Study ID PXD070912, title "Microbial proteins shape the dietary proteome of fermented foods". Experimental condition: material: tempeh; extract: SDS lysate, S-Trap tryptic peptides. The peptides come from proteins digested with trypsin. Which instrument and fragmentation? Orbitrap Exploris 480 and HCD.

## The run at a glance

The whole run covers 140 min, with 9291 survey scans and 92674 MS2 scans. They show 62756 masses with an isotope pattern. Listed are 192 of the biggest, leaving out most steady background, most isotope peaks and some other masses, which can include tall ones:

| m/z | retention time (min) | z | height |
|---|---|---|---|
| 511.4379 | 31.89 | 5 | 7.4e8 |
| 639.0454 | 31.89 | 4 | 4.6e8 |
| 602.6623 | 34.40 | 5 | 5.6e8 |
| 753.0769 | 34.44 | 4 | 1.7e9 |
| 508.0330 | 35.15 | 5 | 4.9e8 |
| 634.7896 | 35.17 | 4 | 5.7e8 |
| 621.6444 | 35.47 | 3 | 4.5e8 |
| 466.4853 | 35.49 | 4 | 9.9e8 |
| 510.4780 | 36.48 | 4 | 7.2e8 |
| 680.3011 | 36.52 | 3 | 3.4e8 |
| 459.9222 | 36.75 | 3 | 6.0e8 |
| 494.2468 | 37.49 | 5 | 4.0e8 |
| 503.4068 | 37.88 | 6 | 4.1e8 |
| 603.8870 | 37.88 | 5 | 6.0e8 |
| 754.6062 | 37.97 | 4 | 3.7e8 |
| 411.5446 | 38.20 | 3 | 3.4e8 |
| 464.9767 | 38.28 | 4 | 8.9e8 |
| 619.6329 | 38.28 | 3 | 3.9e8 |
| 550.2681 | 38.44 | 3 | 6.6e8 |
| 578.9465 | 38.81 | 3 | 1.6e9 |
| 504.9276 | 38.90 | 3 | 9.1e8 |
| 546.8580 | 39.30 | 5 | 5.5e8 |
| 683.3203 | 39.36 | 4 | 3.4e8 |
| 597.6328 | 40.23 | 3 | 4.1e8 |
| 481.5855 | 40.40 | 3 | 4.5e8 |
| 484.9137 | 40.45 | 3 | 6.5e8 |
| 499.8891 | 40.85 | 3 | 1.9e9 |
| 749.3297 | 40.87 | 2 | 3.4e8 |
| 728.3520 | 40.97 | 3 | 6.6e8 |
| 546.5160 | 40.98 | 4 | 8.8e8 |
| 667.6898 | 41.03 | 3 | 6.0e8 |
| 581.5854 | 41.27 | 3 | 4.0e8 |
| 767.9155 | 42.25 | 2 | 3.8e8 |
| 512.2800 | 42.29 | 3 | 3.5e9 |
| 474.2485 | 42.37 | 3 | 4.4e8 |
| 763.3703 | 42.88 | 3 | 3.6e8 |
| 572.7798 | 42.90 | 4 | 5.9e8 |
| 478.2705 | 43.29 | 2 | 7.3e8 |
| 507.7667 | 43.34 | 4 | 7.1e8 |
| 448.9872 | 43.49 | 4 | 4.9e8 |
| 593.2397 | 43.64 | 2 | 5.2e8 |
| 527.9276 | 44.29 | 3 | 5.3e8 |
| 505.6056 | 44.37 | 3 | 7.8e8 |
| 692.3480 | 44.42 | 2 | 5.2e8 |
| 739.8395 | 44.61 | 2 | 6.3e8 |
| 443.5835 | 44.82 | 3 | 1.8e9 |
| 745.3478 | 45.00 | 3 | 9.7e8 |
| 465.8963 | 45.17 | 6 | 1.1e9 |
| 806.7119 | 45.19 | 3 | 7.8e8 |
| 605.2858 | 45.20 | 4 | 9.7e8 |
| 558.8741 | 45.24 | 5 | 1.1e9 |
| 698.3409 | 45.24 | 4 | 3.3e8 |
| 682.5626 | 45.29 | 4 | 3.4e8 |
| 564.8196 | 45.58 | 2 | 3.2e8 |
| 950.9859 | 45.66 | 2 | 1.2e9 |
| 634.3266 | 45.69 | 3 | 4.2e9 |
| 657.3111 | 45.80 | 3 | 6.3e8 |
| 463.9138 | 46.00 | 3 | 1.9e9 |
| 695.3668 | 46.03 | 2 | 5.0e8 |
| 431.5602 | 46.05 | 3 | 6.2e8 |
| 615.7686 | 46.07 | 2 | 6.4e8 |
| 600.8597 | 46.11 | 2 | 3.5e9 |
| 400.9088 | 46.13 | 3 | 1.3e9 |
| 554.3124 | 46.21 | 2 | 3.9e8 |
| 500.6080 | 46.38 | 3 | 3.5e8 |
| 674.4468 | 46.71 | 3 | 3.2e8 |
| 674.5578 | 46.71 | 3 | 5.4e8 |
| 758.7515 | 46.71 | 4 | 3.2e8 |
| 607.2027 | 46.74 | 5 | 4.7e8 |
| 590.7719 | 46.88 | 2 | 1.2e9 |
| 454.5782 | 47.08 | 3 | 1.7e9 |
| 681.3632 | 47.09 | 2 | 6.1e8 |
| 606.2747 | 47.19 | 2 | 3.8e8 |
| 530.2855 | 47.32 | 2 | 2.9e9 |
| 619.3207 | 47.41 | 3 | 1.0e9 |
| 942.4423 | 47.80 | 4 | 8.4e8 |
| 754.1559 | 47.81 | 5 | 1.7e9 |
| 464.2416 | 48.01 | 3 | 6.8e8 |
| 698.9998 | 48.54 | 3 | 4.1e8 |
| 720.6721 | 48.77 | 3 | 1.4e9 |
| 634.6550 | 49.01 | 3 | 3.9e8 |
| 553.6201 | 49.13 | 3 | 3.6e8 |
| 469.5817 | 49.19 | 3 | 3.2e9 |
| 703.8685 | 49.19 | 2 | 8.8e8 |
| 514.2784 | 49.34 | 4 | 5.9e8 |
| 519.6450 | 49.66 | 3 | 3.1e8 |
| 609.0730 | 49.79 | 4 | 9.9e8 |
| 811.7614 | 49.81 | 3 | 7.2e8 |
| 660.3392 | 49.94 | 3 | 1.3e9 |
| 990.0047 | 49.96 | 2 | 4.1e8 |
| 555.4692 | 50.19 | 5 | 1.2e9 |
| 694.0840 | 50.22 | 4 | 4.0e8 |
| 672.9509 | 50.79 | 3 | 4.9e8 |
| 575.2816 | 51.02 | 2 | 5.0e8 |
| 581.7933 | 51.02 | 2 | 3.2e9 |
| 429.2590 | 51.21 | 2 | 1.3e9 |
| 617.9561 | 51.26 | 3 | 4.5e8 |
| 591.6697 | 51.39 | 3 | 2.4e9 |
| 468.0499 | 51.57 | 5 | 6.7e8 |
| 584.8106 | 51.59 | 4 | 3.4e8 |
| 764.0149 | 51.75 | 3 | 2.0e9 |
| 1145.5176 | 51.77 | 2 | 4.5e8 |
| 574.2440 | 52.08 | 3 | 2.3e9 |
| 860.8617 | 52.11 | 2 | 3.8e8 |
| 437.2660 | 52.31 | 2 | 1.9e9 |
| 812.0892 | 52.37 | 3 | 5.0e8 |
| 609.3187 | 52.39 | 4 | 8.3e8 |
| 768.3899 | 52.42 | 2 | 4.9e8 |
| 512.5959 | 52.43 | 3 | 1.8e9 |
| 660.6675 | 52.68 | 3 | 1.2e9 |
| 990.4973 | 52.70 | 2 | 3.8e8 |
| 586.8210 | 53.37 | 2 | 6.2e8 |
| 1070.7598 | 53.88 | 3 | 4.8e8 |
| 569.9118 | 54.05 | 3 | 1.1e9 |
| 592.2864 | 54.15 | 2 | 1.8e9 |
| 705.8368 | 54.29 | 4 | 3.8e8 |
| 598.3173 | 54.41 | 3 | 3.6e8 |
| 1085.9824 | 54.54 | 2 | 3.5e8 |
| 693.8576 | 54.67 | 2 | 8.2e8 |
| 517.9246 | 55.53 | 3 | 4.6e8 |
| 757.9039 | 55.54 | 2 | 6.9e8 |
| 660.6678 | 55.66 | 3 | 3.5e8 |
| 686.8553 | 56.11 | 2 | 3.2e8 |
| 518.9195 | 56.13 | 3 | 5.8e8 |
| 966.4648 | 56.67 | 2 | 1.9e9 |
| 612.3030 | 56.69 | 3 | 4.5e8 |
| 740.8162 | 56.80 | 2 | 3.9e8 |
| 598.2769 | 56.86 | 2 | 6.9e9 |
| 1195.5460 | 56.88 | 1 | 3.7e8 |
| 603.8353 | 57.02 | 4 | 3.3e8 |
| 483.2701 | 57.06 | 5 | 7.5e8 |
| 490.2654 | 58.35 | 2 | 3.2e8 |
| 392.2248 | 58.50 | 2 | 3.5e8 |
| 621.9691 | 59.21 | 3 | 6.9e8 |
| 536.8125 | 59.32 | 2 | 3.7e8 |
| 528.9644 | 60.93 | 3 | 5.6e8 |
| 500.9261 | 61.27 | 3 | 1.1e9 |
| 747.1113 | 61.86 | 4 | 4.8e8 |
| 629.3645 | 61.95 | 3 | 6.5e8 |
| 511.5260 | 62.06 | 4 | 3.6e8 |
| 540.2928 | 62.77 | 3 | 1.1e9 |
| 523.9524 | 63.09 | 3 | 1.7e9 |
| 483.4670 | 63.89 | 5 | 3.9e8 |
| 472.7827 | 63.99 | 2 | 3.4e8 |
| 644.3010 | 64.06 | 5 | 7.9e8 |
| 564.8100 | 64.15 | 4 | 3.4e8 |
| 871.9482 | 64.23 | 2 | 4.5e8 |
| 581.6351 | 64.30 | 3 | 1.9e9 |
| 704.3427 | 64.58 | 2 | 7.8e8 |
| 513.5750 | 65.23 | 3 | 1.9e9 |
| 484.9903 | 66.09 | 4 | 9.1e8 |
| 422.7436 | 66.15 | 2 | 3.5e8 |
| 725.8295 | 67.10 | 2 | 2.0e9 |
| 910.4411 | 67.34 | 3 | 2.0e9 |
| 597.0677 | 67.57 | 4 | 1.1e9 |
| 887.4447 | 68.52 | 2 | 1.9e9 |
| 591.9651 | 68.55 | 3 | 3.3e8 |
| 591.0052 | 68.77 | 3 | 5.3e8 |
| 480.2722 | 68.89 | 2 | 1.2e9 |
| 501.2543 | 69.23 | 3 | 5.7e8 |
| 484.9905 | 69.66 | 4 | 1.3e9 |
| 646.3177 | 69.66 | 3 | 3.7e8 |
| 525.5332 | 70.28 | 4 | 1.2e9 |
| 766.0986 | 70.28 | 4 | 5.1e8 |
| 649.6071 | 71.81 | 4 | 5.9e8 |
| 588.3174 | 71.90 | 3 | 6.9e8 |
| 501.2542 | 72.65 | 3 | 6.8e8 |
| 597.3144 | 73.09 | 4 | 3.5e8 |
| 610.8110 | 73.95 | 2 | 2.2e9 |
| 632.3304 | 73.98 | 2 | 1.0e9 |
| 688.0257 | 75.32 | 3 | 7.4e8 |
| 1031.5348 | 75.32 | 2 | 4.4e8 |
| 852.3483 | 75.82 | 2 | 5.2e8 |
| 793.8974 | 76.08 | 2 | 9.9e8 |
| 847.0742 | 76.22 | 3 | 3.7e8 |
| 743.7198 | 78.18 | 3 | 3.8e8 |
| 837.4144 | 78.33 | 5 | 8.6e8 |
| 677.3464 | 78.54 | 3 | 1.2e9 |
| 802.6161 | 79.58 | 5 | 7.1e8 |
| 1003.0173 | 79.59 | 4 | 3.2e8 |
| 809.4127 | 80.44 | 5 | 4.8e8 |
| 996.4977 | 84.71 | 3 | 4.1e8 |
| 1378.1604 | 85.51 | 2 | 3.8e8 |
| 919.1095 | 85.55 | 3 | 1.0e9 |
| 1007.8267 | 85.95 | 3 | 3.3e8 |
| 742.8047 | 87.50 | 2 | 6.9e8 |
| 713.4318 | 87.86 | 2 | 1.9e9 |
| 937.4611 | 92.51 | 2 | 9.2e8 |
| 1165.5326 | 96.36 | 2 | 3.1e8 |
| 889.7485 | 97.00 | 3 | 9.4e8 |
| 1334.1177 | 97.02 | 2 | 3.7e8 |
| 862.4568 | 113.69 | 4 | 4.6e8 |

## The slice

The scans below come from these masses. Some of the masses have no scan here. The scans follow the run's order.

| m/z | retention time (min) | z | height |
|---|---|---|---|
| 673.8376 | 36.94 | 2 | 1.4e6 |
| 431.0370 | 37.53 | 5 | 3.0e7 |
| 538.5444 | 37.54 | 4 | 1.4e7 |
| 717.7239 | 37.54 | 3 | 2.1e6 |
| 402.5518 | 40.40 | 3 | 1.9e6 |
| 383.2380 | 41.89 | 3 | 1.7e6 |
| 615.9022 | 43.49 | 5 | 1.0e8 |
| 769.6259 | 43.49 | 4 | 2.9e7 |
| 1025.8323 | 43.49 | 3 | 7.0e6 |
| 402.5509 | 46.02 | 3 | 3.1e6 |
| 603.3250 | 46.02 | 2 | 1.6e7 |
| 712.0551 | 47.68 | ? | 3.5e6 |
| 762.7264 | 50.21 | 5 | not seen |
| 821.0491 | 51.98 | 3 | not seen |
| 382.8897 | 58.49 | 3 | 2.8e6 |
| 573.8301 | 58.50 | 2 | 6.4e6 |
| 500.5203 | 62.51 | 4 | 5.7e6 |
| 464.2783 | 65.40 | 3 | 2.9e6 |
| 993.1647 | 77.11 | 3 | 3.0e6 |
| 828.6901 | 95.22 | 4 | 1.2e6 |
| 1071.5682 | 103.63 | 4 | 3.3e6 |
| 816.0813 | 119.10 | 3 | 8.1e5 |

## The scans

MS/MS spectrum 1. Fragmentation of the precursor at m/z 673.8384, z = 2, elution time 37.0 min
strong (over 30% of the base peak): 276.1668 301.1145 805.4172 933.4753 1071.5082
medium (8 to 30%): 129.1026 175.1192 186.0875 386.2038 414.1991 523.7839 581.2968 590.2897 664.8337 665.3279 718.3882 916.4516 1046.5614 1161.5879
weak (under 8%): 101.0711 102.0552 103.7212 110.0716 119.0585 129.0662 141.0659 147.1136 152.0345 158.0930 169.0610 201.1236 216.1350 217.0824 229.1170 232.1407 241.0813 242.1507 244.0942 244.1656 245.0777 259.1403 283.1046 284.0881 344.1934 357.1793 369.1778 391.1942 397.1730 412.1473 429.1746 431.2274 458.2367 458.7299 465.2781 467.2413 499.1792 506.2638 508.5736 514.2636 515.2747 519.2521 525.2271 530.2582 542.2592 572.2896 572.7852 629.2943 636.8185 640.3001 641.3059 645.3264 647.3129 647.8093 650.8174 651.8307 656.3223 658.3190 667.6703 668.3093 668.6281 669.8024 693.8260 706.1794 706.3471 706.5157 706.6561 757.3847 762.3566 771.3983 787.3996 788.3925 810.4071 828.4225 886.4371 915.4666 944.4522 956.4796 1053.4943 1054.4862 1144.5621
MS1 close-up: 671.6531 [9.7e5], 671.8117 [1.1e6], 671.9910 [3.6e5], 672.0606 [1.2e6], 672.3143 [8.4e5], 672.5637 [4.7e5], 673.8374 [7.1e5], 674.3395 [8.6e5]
Sequence: GQDIQSKAQDTR (99%)
What each peak is: {"101.0711": "Q immonium", "158.0930": "a2", "169.0610": "b2-NH3", "175.1192": "y1", "186.0875": "b2", "201.1236": "internal DI-CO", "216.1350": "internal SK", "217.0824": "internal DT", "229.1170": "internal DI", "242.1507": "internal IQ", "244.0942": "internal QD", "259.1403": "y2-NH3", "276.1668": "y2", "283.1046": "b3-H2O", "284.0881": "b3-NH3", "301.1145": "b3", "344.1934": "internal QSK", "357.1793": "internal QDI", "386.2038": "a4", "391.1942": "y3", "397.1730": "b4-NH3", "414.1991": "b4", "458.2367": "y8-H2O²⁺", "458.7299": "y8-NH3²⁺", "467.2413": "y8²⁺", "514.2636": "a5", "515.2747": "y9-NH3²⁺", "519.2521": "y4", "523.7839": "y9²⁺", "525.2271": "b5-NH3", "542.2592": "b5", "572.7852": "y10-NH3²⁺", "581.2968": "y10²⁺", "590.2897": "y5", "629.2943": "b6", "636.8185": "y11-NH3²⁺", "645.3264": "y11²⁺", "664.8337": "precursor-H2O²⁺", "665.3279": "precursor-NH3²⁺", "718.3882": "y6", "757.3847": "b7", "787.3996": "y7-H2O", "788.3925": "y7-NH3", "805.4172": "y7", "810.4071": "b8-H2O", "828.4225": "b8", "915.4666": "y8-H2O", "916.4516": "y8-NH3", "933.4753": "y8", "956.4796": "b9", "1046.5614": "y9", "1053.4943": "b10-H2O", "1054.4862": "b10-NH3", "1071.5082": "b10", "1144.5621": "y10-NH3", "1161.5879": "y10"}

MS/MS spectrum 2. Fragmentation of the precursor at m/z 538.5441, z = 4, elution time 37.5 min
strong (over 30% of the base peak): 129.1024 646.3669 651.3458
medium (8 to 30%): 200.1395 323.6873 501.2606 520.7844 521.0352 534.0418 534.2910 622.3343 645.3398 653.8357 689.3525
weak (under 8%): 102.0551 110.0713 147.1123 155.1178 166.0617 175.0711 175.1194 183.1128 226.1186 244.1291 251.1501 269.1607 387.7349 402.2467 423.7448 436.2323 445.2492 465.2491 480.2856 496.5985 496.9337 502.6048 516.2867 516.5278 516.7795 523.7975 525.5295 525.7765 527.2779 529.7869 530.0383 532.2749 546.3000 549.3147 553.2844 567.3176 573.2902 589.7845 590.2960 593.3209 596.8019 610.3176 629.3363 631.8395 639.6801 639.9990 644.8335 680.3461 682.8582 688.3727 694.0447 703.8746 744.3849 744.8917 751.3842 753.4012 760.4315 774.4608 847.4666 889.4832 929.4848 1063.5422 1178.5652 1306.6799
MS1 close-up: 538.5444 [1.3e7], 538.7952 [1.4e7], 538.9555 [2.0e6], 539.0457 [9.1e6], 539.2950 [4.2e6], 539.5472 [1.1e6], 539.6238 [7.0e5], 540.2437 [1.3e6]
Sequence: AKSSSRKTISSEDKPFNLR (99%)
What each peak is: {"102.0551": "E immonium", "175.0711": "internal SS", "175.1194": "y1", "183.1128": "b2-NH3", "200.1395": "b2", "244.1291": "internal DK", "269.1607": "b3-H2O", "323.6873": "y5²⁺", "387.7349": "y6²⁺", "402.2467": "y3", "423.7448": "b8²⁺", "445.2492": "y7²⁺", "480.2856": "b9²⁺", "501.2606": "y8-NH3²⁺", "502.6048": "b14³⁺", "520.7844": "y18⁴⁺", "521.0352": "y18⁴⁺ iso1", "523.7975": "b10²⁺", "534.0418": "precursor-H2O⁴⁺", "534.2910": "precursor-NH3⁴⁺", "549.3147": "y4", "553.2844": "y9²⁺", "567.3176": "b11²⁺", "593.3209": "y15³⁺", "596.8019": "y10²⁺", "622.3343": "y16³⁺", "629.3363": "y5-NH3", "631.8395": "b12²⁺", "644.8335": "y11-NH3²⁺", "646.3669": "y5", "651.3458": "y17³⁺", "680.3461": "b13-H2O²⁺", "689.3525": "b13²⁺", "694.0447": "y18³⁺", "703.8746": "y12²⁺", "744.8917": "b14-NH3²⁺", "753.4012": "b14²⁺", "774.4608": "y6", "889.4832": "y7"}

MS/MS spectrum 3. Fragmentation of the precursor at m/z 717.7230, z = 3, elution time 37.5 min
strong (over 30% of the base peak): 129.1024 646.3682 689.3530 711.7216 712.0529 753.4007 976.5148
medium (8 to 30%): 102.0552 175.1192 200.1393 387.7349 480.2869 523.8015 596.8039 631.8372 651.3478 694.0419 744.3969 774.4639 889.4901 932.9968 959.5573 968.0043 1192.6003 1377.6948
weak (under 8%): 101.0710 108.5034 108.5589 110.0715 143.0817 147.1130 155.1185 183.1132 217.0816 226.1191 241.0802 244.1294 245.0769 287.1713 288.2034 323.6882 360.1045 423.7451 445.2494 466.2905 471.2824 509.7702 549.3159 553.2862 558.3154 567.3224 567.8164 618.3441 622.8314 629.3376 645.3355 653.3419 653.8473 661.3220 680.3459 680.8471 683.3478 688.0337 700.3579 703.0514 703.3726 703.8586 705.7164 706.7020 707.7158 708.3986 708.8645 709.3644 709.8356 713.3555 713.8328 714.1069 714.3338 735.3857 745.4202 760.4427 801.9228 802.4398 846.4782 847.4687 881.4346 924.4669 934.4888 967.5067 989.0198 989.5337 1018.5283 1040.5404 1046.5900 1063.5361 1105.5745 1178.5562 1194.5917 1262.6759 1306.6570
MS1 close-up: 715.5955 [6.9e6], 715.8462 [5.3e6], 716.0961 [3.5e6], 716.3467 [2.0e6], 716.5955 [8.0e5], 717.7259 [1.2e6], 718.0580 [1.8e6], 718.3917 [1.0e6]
Same neutral mass as scan 2, in a different charge state and at about the same time. The peaks in common include that scan's y6²⁺, y7, y7²⁺, y9²⁺, y10²⁺, y12²⁺, y17³⁺ and y18³⁺.
Sequence: AKSSSRKTISSEDKPFNLR (99%)
What each peak is: {"102.0552": "E immonium", "175.1192": "y1", "183.1132": "b2-NH3", "200.1393": "b2", "217.0816": "internal SE", "244.1294": "internal DK", "245.0769": "internal ED", "287.1713": "b3", "288.2034": "y2", "323.6882": "y5²⁺", "387.7349": "y6²⁺", "423.7451": "b8²⁺", "445.2494": "y7²⁺", "471.2824": "b9-H2O²⁺", "480.2869": "b9²⁺", "509.7702": "y8²⁺", "523.8015": "b10²⁺", "549.3159": "y4", "553.2862": "y9²⁺", "558.3154": "b11-H2O²⁺", "567.3224": "b11²⁺", "596.8039": "y10²⁺", "622.8314": "b12-H2O²⁺", "629.3376": "y5-NH3", "631.8372": "b12²⁺", "646.3682": "y5", "651.3478": "y17³⁺", "653.3419": "y11²⁺", "680.3459": "b13-H2O²⁺", "680.8471": "b13-NH3²⁺", "689.3530": "b13²⁺", "694.0419": "y18³⁺", "703.8586": "y12²⁺", "711.7216": "precursor-H2O³⁺", "712.0529": "precursor-NH3³⁺", "744.3969": "b14-H2O²⁺", "753.4007": "b14²⁺", "774.4639": "y6", "801.9228": "b15²⁺", "846.4782": "b8", "889.4901": "y7", "932.9968": "y16²⁺", "959.5573": "b9", "967.5067": "y17-H2O²⁺", "968.0043": "y17-NH3²⁺", "976.5148": "y17²⁺", "989.0198": "b18²⁺", "1018.5283": "y8", "1046.5900": "b10", "1105.5745": "y9", "1192.6003": "y10", "1262.6759": "b12", "1377.6948": "b13"}

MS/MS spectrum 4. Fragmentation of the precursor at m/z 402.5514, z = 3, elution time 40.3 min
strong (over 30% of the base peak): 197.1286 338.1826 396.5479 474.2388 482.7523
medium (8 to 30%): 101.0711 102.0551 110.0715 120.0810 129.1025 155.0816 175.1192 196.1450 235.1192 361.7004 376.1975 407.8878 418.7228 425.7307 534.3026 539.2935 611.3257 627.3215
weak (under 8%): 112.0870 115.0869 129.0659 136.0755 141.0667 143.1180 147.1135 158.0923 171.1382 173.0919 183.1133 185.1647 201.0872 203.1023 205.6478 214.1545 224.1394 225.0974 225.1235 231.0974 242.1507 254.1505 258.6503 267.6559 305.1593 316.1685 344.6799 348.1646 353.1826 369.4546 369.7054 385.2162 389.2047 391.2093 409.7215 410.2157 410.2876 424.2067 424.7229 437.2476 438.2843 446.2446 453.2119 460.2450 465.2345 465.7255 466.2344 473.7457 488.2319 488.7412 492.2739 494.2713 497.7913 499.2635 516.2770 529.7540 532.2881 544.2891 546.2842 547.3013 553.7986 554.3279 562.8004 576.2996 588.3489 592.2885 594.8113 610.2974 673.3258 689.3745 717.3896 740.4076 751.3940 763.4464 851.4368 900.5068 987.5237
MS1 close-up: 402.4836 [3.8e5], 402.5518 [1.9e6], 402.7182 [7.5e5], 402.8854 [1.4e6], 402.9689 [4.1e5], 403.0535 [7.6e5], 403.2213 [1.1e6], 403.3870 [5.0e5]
Sequence: QLQNLRDYR (99%)
What each peak is: {"101.0711": "a1", "112.0870": "R-NH3 immonium", "136.0755": "Y immonium", "158.0923": "y1-NH3", "175.1192": "y1", "214.1545": "a2", "224.1394": "b2-H2O", "225.1235": "b2-NH3", "242.1507": "b2", "305.1593": "y4²⁺", "338.1826": "y2", "353.1826": "b3-NH3", "361.7004": "y5²⁺", "396.5479": "precursor-H2O³⁺", "409.7215": "y6-H2O²⁺", "418.7228": "y6²⁺", "425.7307": "b7-H2O²⁺", "453.2119": "y3", "473.7457": "y7-H2O²⁺", "474.2388": "y7-NH3²⁺", "482.7523": "y7²⁺", "499.2635": "internal NLRD", "539.2935": "y8²⁺", "592.2885": "y4-NH3", "851.4368": "b7-NH3"}

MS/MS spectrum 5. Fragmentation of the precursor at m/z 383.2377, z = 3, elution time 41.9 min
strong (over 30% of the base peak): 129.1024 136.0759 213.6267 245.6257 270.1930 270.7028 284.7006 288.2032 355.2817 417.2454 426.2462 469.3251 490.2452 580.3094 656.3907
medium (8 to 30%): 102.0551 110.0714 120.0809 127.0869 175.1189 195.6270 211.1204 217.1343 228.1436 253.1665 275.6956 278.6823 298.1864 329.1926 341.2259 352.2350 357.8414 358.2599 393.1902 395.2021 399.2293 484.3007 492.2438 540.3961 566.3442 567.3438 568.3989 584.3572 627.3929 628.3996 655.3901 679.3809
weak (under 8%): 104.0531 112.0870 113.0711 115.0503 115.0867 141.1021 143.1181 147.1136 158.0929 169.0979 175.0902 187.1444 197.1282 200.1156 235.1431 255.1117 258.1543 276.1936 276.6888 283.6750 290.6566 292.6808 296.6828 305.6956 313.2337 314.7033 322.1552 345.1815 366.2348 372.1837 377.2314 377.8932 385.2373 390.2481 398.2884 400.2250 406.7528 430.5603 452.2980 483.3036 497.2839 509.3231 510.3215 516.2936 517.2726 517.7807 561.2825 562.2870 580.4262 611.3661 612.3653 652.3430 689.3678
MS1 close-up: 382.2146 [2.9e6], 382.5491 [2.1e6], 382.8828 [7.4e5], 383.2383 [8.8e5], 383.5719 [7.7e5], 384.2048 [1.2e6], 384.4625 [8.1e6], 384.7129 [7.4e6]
Sequence: ARIKVYELR (99%)
What each peak is: {"102.0551": "E immonium", "112.0870": "R-NH3 immonium", "136.0759": "Y immonium", "158.0929": "y1-NH3", "175.1189": "y1", "211.1204": "b2-NH3", "228.1436": "b2", "270.1930": "y2-H2O", "275.6956": "b5-H2O²⁺", "284.7006": "b5²⁺", "288.2032": "y2", "290.6566": "y4²⁺", "313.2337": "a3", "341.2259": "b3", "366.2348": "b6²⁺", "377.2314": "precursor-H2O³⁺", "398.2884": "internal RIK", "399.2293": "y3-H2O", "400.2250": "y3-NH3", "417.2454": "y3", "452.2980": "b4-NH3", "469.3251": "b4", "540.3961": "a5", "568.3989": "b5", "580.3094": "y4", "679.3809": "y5"}
Probably co-isolated: GGLRVTAPAM(ox)R, 3+, precursor 382.21. Ions: b2 115.0503, y2 322.1552, y3 393.1902, b5 483.3036, y4 490.2452, y5 561.2825, b7 655.3901

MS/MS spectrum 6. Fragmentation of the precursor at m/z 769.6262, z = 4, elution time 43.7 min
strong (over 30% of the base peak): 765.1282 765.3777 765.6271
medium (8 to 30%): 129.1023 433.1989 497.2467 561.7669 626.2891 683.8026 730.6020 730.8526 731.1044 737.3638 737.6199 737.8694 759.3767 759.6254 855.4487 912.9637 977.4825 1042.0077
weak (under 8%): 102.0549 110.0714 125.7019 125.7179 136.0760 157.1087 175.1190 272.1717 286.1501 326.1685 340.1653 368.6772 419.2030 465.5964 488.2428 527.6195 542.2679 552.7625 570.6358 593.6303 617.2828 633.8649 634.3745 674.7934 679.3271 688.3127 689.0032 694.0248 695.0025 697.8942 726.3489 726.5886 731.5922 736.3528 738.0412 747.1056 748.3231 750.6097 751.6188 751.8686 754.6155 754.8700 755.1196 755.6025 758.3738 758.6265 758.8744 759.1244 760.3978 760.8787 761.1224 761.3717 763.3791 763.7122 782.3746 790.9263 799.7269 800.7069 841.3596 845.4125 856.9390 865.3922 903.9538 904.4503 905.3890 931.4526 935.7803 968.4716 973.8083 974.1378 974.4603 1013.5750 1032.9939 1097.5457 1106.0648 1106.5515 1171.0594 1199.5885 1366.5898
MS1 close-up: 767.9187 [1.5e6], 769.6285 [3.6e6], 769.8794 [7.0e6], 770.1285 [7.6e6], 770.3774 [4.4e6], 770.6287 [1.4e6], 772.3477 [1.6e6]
Sequence: ERQQHGEKEEDEGEQPRPFPFPRPR (99%)
What each peak is: {"102.0549": "a1", "110.0714": "H immonium", "157.1087": "y1-H2O", "175.1190": "y1", "272.1717": "y2", "286.1501": "b2", "340.1653": "b5²⁺", "368.6772": "b6²⁺", "433.1989": "b7²⁺", "465.5964": "y11³⁺", "488.2428": "b8-H2O²⁺", "497.2467": "b8²⁺", "527.6195": "y13³⁺", "542.2679": "b4", "552.7625": "b9-H2O²⁺", "561.7669": "b9²⁺", "570.6358": "y14³⁺", "617.2828": "b10-H2O²⁺", "626.2891": "b10²⁺", "633.8649": "y10²⁺", "674.7934": "b11-H2O²⁺", "679.3271": "b5", "683.8026": "b11²⁺", "688.3127": "b17³⁺", "695.0025": "y17³⁺", "697.8942": "y11²⁺", "736.3528": "b6", "737.3638": "y24⁴⁺", "737.6199": "y24⁴⁺ iso1", "737.8694": "y24⁴⁺ iso2", "748.3231": "b12²⁺", "765.1282": "precursor-H2O⁴⁺", "765.3777": "precursor-NH3⁴⁺", "765.6271": "precursor-NH3⁴⁺ iso1", "790.9263": "y13²⁺", "799.7269": "y20³⁺", "841.3596": "b14²⁺", "845.4125": "y21³⁺", "855.4487": "y14²⁺", "865.3922": "b7", "903.9538": "y15-H2O²⁺", "904.4503": "y15-NH3²⁺", "905.3890": "b15²⁺", "912.9637": "y15²⁺", "968.4716": "y16-H2O²⁺", "977.4825": "y16²⁺", "1013.5750": "y8", "1032.9939": "y17-H2O²⁺", "1042.0077": "y17²⁺", "1097.5457": "y18-NH3²⁺", "1106.0648": "y18²⁺", "1366.5898": "b11"}

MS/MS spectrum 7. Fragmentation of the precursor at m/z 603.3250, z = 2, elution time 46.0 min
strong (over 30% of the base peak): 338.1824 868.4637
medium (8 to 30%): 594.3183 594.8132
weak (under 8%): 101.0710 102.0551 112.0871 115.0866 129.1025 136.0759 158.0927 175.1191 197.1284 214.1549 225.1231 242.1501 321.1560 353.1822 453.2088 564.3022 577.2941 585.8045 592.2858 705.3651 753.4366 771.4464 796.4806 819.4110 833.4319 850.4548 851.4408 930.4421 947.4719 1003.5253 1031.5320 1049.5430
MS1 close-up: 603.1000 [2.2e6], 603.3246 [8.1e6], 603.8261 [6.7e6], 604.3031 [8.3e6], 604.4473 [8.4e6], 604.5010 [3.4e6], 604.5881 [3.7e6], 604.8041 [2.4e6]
The same neutral mass as scan 4, in a different charge state, but 6 min later. Recurring here: that scan's b2, y1, y2 and y3.
Sequence: QLQNLRDYR (99%)
What each peak is: {"101.0710": "a1", "112.0871": "R-NH3 immonium", "136.0759": "Y immonium", "158.0927": "y1-NH3", "175.1191": "y1", "214.1549": "a2", "225.1231": "b2-NH3", "242.1501": "b2", "321.1560": "y2-NH3", "338.1824": "y2", "353.1822": "b3-NH3", "453.2088": "y3", "592.2858": "y4-NH3", "594.3183": "precursor-H2O²⁺", "594.8132": "precursor-NH3²⁺", "705.3651": "y5-NH3", "753.4366": "b6", "819.4110": "y6-NH3", "850.4548": "b7-H2O", "851.4408": "b7-NH3", "868.4637": "b7", "947.4719": "y7-NH3", "1003.5253": "a8", "1031.5320": "b8"}

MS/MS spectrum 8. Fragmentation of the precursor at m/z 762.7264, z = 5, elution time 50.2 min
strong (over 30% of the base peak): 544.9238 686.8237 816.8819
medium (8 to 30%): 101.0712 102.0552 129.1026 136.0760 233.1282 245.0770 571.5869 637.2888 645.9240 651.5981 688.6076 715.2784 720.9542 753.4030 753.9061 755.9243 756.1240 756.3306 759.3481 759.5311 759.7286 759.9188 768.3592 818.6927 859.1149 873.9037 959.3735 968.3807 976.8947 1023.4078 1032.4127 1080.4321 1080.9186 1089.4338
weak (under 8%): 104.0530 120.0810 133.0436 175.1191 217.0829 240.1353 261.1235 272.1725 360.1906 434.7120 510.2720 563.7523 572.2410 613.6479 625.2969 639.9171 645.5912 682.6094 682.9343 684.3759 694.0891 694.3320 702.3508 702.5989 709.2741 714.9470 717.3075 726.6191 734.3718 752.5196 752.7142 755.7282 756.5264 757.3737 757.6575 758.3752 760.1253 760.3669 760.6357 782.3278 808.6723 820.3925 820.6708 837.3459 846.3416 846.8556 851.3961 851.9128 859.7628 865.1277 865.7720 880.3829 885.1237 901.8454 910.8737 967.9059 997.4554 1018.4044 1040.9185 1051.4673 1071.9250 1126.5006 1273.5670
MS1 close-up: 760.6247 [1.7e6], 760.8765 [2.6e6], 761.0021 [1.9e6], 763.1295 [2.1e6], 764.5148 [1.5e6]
Sequence: EKEEEHQEQHEEEQ(deam)DQNPYVFEEDKDFSTR (70%) / EKEEEHQEQ(deam)HEEEQDQNPYVFEEDKDFSTR (10%) / EKEEEHQ(deam)EQHEEEQDQNPYVFEEDKDFSTR (5%) / EKEEEHQEQHEEEQDQ(deam)NPYVFEEDKDFSTR (5%)
The site of the modification is ambiguous.
What each peak is (best match): {"101.0712": "Q immonium", "102.0552": "a1", "120.0810": "F immonium", "136.0760": "Y immonium", "175.1191": "y1", "217.0829": "internal Q(deam)D-CO", "233.1282": "internal PY-CO", "240.1353": "b2-H2O", "245.0770": "internal Q(deam)D", "261.1235": "internal PY", "360.1906": "internal PYV", "434.7120": "y7²⁺", "510.2720": "y4", "544.9238": "y13³⁺", "563.7523": "y9²⁺", "625.2969": "y5", "637.2888": "y10²⁺", "645.9240": "b15³⁺", "686.8237": "y11²⁺", "688.6076": "b16³⁺", "717.3075": "b11²⁺", "726.6191": "b17³⁺", "753.4030": "y6", "759.3481": "y12-H2O²⁺", "768.3592": "y12²⁺", "782.3278": "b6", "816.8819": "y13²⁺", "837.3459": "b13-H2O²⁺", "846.3416": "b13²⁺", "851.3961": "y7-NH3", "873.9037": "y14²⁺", "901.8454": "b14-H2O²⁺", "910.8737": "b14²⁺", "959.3735": "b15-H2O²⁺", "968.3807": "b15²⁺", "997.4554": "y8", "1023.4078": "b16-H2O²⁺", "1032.4127": "b16²⁺", "1051.4673": "y17-NH3²⁺", "1080.4321": "b17-H2O²⁺", "1080.9186": "b17-NH3²⁺", "1089.4338": "b17²⁺", "1126.5006": "y9", "1273.5670": "y10"}

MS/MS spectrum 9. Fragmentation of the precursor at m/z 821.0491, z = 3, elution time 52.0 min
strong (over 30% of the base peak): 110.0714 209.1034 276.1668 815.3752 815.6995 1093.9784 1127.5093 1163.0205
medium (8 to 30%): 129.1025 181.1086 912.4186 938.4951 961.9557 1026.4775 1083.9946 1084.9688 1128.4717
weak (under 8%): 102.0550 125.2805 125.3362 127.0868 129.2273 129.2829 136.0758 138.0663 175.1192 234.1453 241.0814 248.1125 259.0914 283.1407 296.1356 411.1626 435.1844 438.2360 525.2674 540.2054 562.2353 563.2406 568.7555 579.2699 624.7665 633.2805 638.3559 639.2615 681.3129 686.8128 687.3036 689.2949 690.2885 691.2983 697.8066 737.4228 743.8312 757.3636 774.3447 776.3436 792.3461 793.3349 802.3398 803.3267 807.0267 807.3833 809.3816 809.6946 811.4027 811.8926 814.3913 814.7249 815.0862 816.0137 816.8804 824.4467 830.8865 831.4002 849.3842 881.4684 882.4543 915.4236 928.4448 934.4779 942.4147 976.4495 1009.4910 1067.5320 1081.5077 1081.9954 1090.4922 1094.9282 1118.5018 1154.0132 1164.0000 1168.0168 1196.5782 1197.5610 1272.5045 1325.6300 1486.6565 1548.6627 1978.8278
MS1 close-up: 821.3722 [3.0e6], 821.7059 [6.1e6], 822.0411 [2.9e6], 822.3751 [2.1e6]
Sequence: HASDEVYLGQRDNPNWTDDTK (90%)
What each peak is: {"102.0550": "E immonium", "110.0714": "H immonium", "129.1025": "y1-H2O", "136.0758": "Y immonium", "181.1086": "a2", "209.1034": "b2", "296.1356": "b3", "411.1626": "b4", "540.2054": "b5", "562.2353": "y5-NH3", "579.2699": "y5", "681.3129": "y11²⁺", "774.3447": "a7", "802.3398": "b7", "815.3752": "precursor-NH3³⁺", "915.4236": "b8", "976.4495": "y8", "1090.4922": "y9", "1118.5018": "y19-NH3²⁺", "1154.0132": "y20-NH3²⁺"}

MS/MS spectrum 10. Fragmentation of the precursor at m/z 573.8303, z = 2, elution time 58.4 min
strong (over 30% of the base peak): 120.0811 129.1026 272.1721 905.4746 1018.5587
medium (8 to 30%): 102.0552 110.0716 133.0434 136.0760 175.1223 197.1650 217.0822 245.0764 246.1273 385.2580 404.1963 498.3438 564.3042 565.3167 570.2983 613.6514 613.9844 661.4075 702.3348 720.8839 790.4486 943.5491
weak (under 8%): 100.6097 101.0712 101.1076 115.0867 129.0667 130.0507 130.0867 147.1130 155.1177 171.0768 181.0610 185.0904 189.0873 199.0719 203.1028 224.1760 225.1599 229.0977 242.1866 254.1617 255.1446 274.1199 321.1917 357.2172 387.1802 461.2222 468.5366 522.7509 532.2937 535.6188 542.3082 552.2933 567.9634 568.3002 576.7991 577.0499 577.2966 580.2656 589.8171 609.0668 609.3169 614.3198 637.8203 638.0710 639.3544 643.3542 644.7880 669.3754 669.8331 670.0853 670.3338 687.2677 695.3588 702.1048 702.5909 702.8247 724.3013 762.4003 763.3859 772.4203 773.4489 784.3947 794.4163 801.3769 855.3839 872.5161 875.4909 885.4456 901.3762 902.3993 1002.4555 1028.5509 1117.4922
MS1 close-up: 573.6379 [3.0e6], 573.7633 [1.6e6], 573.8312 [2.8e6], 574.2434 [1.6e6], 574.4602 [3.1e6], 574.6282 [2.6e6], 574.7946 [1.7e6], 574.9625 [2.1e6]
Sequence: KLDEYLLPR (99%)
What each peak is: {"101.1076": "a1", "102.0552": "E immonium", "136.0760": "Y immonium", "175.1223": "y1", "224.1760": "b2-H2O", "225.1599": "b2-NH3", "242.1866": "b2", "254.1617": "y2-H2O", "255.1446": "y2-NH3", "272.1721": "y2", "357.2172": "b3", "385.2580": "y3", "498.3438": "y4", "565.3167": "precursor-NH3²⁺", "661.4075": "y5", "762.4003": "b6", "790.4486": "y6", "875.4909": "b7", "905.4746": "y7", "1018.5587": "y8"}

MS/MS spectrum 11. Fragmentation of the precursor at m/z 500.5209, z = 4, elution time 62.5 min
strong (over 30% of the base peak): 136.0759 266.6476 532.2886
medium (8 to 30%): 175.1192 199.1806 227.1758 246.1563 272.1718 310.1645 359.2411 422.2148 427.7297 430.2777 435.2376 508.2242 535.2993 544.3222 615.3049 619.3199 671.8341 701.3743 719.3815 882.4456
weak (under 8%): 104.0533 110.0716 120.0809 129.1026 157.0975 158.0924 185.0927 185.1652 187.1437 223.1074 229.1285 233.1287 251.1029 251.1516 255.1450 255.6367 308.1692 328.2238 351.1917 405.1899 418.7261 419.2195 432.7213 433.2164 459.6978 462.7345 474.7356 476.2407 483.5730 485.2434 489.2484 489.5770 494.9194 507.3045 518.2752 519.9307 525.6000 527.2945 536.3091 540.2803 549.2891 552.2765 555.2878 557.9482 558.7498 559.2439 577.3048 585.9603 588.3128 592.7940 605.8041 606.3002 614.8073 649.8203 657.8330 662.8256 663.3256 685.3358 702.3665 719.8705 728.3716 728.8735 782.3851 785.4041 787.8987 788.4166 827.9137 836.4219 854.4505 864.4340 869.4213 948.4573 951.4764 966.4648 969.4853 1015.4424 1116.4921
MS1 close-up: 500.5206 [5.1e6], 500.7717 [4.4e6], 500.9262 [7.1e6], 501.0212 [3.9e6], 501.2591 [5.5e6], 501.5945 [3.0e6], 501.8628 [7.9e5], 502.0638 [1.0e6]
Sequence: LLTPHYRDTMNINALAR (99%)
What each peak is: {"104.0533": "M immonium", "110.0716": "H immonium", "136.0759": "Y immonium", "158.0924": "y1-NH3", "175.1192": "y1", "199.1806": "a2", "227.1758": "b2", "229.1285": "y2-NH3", "246.1563": "y2", "328.2238": "b3", "359.2411": "y3", "430.2777": "y4", "525.6000": "y13³⁺", "527.2945": "y5-NH3", "540.2803": "b9-H2O²⁺", "544.3222": "y5", "549.2891": "b9²⁺", "557.9482": "y14³⁺", "605.8041": "b10-H2O²⁺", "606.3002": "b10-NH3²⁺", "614.8073": "b10²⁺", "615.3049": "b10²⁺ iso1", "662.8256": "b11-H2O²⁺", "663.3256": "b11-NH3²⁺", "671.8341": "b11²⁺", "728.3716": "b12²⁺", "728.8735": "b12²⁺ iso1", "785.4041": "b13²⁺", "787.8987": "y13²⁺", "827.9137": "y14-NH3²⁺", "836.4219": "y14²⁺"}
Probably co-isolated: NGLHLPSYSPYPR, 3+, precursor 500.92. Ions: y2 272.1718, b4 422.2148, y3 435.2376, y4 532.2886, b5 535.2993, y5 619.3199, b7 719.3815, y6 782.3851, y7 869.4213, b8 882.4456, y8 966.4648, b9 969.4853

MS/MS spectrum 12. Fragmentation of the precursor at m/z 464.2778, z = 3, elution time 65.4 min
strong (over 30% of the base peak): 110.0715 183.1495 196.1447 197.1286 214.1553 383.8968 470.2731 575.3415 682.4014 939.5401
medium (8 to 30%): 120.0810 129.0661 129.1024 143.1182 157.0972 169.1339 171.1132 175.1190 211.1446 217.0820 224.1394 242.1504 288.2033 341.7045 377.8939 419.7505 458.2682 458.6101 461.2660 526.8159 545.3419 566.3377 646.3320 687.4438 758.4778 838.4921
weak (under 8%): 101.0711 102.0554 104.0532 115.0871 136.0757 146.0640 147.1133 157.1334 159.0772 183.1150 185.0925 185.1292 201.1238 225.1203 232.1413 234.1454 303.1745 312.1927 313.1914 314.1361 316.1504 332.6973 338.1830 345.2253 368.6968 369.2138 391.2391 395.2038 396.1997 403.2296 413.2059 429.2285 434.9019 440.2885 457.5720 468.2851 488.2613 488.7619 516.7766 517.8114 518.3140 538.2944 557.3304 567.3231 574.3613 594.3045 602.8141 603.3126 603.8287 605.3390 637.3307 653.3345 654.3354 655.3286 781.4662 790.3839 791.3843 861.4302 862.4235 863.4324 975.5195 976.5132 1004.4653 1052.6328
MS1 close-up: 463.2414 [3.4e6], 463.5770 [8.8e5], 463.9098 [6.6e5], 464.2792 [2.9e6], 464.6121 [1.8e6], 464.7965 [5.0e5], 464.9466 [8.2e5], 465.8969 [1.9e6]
Sequence: QIPLTGVHSIIGR (99%)
What each peak is: {"101.0711": "a1", "110.0715": "H immonium", "129.1024": "internal GV-CO", "143.1182": "internal IG-CO", "157.0972": "internal GV", "159.0772": "internal TG", "171.1132": "internal IG", "175.1190": "y1", "183.1150": "internal SI-H2O", "183.1495": "internal IP-CO", "201.1238": "internal SI", "211.1446": "internal IP", "214.1553": "a2", "224.1394": "b2-H2O", "232.1413": "y2", "242.1504": "b2", "312.1927": "internal PLT", "332.6973": "y6-H2O²⁺", "338.1830": "internal HSI", "341.7045": "y6²⁺", "345.2253": "y3", "369.2138": "internal PLTG", "383.8968": "y11³⁺", "391.2391": "y7²⁺", "395.2038": "internal TGVH", "419.7505": "y8²⁺", "461.2660": "y9-H2O²⁺", "468.2851": "internal PLTGV", "470.2731": "y9²⁺", "517.8114": "y10-H2O²⁺", "518.3140": "y10-H2O²⁺ iso1", "526.8159": "y10²⁺", "545.3419": "y5", "566.3377": "y11-H2O²⁺", "575.3415": "y11²⁺", "605.3390": "internal PLTGVH", "682.4014": "y6", "781.4662": "y7", "838.4921": "y8", "939.5401": "y9", "1052.6328": "y10"}

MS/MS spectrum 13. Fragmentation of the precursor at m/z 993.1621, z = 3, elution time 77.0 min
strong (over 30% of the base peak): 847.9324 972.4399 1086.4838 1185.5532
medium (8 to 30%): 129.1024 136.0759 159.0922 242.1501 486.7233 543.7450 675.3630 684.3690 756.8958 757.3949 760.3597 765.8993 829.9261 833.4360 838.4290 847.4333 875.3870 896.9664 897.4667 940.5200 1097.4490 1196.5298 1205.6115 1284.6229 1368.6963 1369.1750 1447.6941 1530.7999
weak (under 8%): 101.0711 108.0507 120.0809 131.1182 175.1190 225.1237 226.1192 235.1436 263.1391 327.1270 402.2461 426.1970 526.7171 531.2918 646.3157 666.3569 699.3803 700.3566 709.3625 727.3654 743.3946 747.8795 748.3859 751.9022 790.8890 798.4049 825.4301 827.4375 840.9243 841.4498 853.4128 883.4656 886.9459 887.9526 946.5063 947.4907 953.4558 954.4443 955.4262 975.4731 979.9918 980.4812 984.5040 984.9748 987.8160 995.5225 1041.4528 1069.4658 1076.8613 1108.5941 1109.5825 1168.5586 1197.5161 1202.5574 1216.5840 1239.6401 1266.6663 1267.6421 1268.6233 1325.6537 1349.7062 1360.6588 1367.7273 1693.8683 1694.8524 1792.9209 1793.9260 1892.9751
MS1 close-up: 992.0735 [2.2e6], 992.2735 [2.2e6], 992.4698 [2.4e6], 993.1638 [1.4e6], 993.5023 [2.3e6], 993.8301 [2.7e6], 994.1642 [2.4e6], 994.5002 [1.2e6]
Sequence: LQSGDALRVPAGTTYYVVNPDNDENLR (98%)
What each peak is: {"101.0711": "Q immonium", "136.0759": "Y immonium", "175.1190": "y1", "225.1237": "b2-NH3", "226.1192": "internal PAG", "235.1436": "internal YV-CO", "242.1501": "b2", "263.1391": "internal YV", "402.2461": "y3", "426.1970": "internal VNPD", "486.7233": "y8²⁺", "531.2918": "y4", "543.7450": "y9²⁺", "646.3157": "y5", "675.3630": "b14-H2O²⁺", "684.3690": "b14²⁺", "756.8958": "b15-H2O²⁺", "757.3949": "b15-NH3²⁺", "760.3597": "y6", "765.8993": "b15²⁺", "838.4290": "b16-H2O²⁺", "841.4498": "b8", "847.4333": "b16²⁺", "847.9324": "b16²⁺ iso1", "875.3870": "y7", "887.9526": "b17-H2O²⁺", "896.9664": "b17²⁺", "897.4667": "b17²⁺ iso1", "940.5200": "b9", "946.5063": "b18²⁺", "972.4399": "y8", "1069.4658": "y9-NH3", "1086.4838": "y9", "1185.5532": "y10", "1284.6229": "y11", "1349.7062": "b14-H2O", "1367.7273": "b14", "1447.6941": "y12", "1530.7999": "b15", "1693.8683": "b16", "1792.9209": "b17", "1793.9260": "b17 iso1"}

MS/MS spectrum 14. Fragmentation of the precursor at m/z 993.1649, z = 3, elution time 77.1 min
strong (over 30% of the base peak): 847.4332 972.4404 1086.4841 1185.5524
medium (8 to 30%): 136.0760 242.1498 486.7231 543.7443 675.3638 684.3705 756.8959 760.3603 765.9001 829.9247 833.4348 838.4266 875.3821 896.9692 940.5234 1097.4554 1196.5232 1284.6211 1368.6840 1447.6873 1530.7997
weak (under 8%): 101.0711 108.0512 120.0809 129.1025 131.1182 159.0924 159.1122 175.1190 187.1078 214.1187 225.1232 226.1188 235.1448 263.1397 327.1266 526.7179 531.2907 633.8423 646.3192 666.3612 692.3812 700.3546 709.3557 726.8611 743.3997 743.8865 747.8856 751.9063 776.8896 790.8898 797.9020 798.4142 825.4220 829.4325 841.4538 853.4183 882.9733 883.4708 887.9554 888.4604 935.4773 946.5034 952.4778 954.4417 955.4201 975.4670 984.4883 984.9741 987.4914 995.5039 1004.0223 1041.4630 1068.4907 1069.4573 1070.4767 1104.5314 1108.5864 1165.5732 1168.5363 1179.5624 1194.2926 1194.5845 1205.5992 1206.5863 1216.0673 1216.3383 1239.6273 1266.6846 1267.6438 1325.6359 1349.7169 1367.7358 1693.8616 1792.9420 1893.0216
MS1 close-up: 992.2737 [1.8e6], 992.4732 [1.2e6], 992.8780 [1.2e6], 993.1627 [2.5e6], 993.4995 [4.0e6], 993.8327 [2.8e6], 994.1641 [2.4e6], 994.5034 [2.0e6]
The same precursor as scan 13 and at about the same time. The peaks in common include scan 13's y7, y8, y8²⁺, y9, y9²⁺, y10, y11 and y12.
Sequence: LQSGDALRVPAGTTYYVVNPDNDENLR (99%)
What each peak is: {"101.0711": "Q immonium", "136.0760": "Y immonium", "175.1190": "y1", "214.1187": "internal VN", "225.1232": "b2-NH3", "226.1188": "internal PAG", "235.1448": "internal YV-CO", "242.1498": "b2", "263.1397": "internal YV", "486.7231": "y8²⁺", "531.2907": "y4", "543.7443": "y9²⁺", "633.8423": "b13²⁺", "646.3192": "y5", "675.3638": "b14-H2O²⁺", "684.3705": "b14²⁺", "756.8959": "b15-H2O²⁺", "760.3603": "y6", "765.9001": "b15²⁺", "838.4266": "b16-H2O²⁺", "841.4538": "b8", "847.4332": "b16²⁺", "875.3821": "y7", "887.9554": "b17-H2O²⁺", "888.4604": "b17-NH3²⁺", "896.9692": "b17²⁺", "940.5234": "b9", "946.5034": "b18²⁺", "955.4201": "y8-NH3", "972.4404": "y8", "987.4914": "precursor-NH3³⁺", "1069.4573": "y9-NH3", "1086.4841": "y9", "1168.5363": "y10-NH3", "1185.5524": "y10", "1266.6846": "b13", "1284.6211": "y11", "1349.7169": "b14-H2O", "1367.7358": "b14", "1447.6873": "y12", "1530.7997": "b15", "1693.8616": "b16", "1792.9420": "b17"}

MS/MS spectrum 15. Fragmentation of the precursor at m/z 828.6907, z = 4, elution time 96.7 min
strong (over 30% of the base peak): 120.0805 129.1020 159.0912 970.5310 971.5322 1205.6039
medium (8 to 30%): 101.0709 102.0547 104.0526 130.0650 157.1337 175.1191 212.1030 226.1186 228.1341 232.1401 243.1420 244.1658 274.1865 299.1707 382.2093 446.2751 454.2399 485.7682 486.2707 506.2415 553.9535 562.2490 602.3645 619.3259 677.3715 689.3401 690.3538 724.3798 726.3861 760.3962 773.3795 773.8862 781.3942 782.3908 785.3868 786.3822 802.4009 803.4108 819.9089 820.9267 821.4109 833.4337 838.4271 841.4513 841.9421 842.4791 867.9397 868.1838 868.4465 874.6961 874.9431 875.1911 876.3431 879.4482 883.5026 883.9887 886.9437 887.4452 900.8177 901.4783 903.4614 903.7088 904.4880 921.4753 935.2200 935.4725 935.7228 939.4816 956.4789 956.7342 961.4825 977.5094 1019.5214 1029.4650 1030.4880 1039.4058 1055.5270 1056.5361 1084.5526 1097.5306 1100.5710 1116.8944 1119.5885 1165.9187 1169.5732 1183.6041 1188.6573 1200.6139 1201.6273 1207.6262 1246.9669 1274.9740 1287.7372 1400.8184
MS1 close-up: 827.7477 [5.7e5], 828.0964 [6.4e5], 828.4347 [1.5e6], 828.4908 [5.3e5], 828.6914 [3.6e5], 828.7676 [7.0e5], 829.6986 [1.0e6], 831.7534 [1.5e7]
Sequence: IKGTVVLMPKN(deam)ELEVNPDGSAVDNLNAFLGR (15%) / IKGTVVLMPKNELEVN(deam)PDGSAVDNLNAFLGR (15%) / IKGTVVLMPKNELEVNPDGSAVDNLNAFLGR picked at isotope +1 (5%)
What each peak is (best match): {"102.0547": "E immonium", "104.0526": "M immonium", "120.0805": "F immonium", "175.1191": "y1", "232.1401": "y2", "677.3715": "y6", "773.3795": "y15²⁺", "773.8862": "y15²⁺ iso1", "803.4108": "b23³⁺", "821.4109": "y16-H2O²⁺", "883.9887": "b16²⁺", "904.4880": "y8", "935.4725": "y18-H2O²⁺", "1019.5214": "y9", "1056.5361": "y20-H2O²⁺", "1100.5710": "y10-H2O"}

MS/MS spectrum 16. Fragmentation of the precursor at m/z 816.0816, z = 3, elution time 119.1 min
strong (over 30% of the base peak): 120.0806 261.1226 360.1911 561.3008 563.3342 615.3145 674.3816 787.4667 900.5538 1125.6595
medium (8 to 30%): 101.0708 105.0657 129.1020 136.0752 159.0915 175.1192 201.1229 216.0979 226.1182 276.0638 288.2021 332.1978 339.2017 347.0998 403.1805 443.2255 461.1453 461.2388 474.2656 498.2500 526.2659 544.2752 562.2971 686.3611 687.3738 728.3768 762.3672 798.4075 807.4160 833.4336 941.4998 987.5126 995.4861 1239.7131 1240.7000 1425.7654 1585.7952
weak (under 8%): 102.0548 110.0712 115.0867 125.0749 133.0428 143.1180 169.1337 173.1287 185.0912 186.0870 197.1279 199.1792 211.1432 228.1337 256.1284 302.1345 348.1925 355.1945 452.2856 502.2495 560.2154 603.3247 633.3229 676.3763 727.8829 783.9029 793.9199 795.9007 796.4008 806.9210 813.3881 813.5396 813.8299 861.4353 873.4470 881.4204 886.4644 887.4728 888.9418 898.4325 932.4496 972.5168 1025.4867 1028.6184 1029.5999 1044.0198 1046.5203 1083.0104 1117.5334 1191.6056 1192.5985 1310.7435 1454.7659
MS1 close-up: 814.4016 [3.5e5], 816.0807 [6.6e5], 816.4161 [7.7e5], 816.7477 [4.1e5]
Sequence: (ac)-AFVTTAEVC(cam)DANPQLILSGELR (99%)
What each peak is: {"101.0708": "Q immonium", "102.0548": "E immonium", "120.0806": "F immonium", "133.0428": "C(cam) immonium", "173.1287": "internal VT-CO", "175.1192": "y1", "186.0870": "internal AN", "201.1229": "internal VT", "226.1182": "internal PQ", "261.1226": "b2", "276.0638": "internal C(cam)D", "288.2021": "y2", "302.1345": "internal TAE", "332.1978": "a3", "339.2017": "internal PQL", "347.0998": "internal C(cam)DA", "348.1925": "internal FVT", "360.1911": "b3", "403.1805": "internal TTAE", "443.2255": "b4-H2O", "452.2856": "internal PQLI", "461.1453": "internal C(cam)DAN", "461.2388": "b4", "474.2656": "y4", "544.2752": "b5-H2O", "561.3008": "y5", "563.3342": "y10²⁺", "615.3145": "b6-H2O", "633.3229": "b6", "674.3816": "y6", "762.3672": "b7", "787.4667": "y7", "833.4336": "a8", "861.4353": "b8", "900.5538": "y8", "1028.6184": "y9", "1044.0198": "y19²⁺", "1125.6595": "y10", "1239.7131": "y11", "1310.7435": "y12", "1425.7654": "y13", "1585.7952": "y14"}

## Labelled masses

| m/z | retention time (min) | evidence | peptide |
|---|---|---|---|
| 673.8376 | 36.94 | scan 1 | GQDIQSKAQDTR |
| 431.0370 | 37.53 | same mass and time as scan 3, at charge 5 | AKSSSRKTISSEDKPFNLR |
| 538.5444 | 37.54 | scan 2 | AKSSSRKTISSEDKPFNLR |
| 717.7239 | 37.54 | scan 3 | AKSSSRKTISSEDKPFNLR |
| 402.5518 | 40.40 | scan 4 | QLQNLRDYR |
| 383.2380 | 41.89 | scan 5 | ARIKVYELR |
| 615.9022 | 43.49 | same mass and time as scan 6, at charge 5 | ERQQHGEKEEDEGEQPRPFPFPRPR |
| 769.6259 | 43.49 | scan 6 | ERQQHGEKEEDEGEQPRPFPFPRPR |
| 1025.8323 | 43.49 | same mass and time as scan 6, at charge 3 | ERQQHGEKEEDEGEQPRPFPFPRPR |
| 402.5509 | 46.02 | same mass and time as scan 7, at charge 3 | QLQNLRDYR |
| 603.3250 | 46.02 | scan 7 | QLQNLRDYR |
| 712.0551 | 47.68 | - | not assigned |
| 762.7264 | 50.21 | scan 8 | EKEEEHQEQHEEEQ(deam)DQNPYVFEEDKDFSTR (site uncertain) |
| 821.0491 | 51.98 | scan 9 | HASDEVYLGQRDNPNWTDDTK |
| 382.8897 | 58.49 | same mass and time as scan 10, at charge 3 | KLDEYLLPR |
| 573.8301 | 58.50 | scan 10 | KLDEYLLPR |
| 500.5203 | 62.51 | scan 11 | LLTPHYRDTMNINALAR |
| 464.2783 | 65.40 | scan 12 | QIPLTGVHSIIGR |
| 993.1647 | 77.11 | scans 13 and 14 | LQSGDALRVPAGTTYYVVNPDNDENLR |
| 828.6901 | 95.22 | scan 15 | IKGTVVLMPKN(deam)ELEVNPDGSAVDNLNAFLGR (only a guess) |
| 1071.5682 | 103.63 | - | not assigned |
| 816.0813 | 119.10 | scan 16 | (ac)-AFVTTAEVC(cam)DANPQLILSGELR |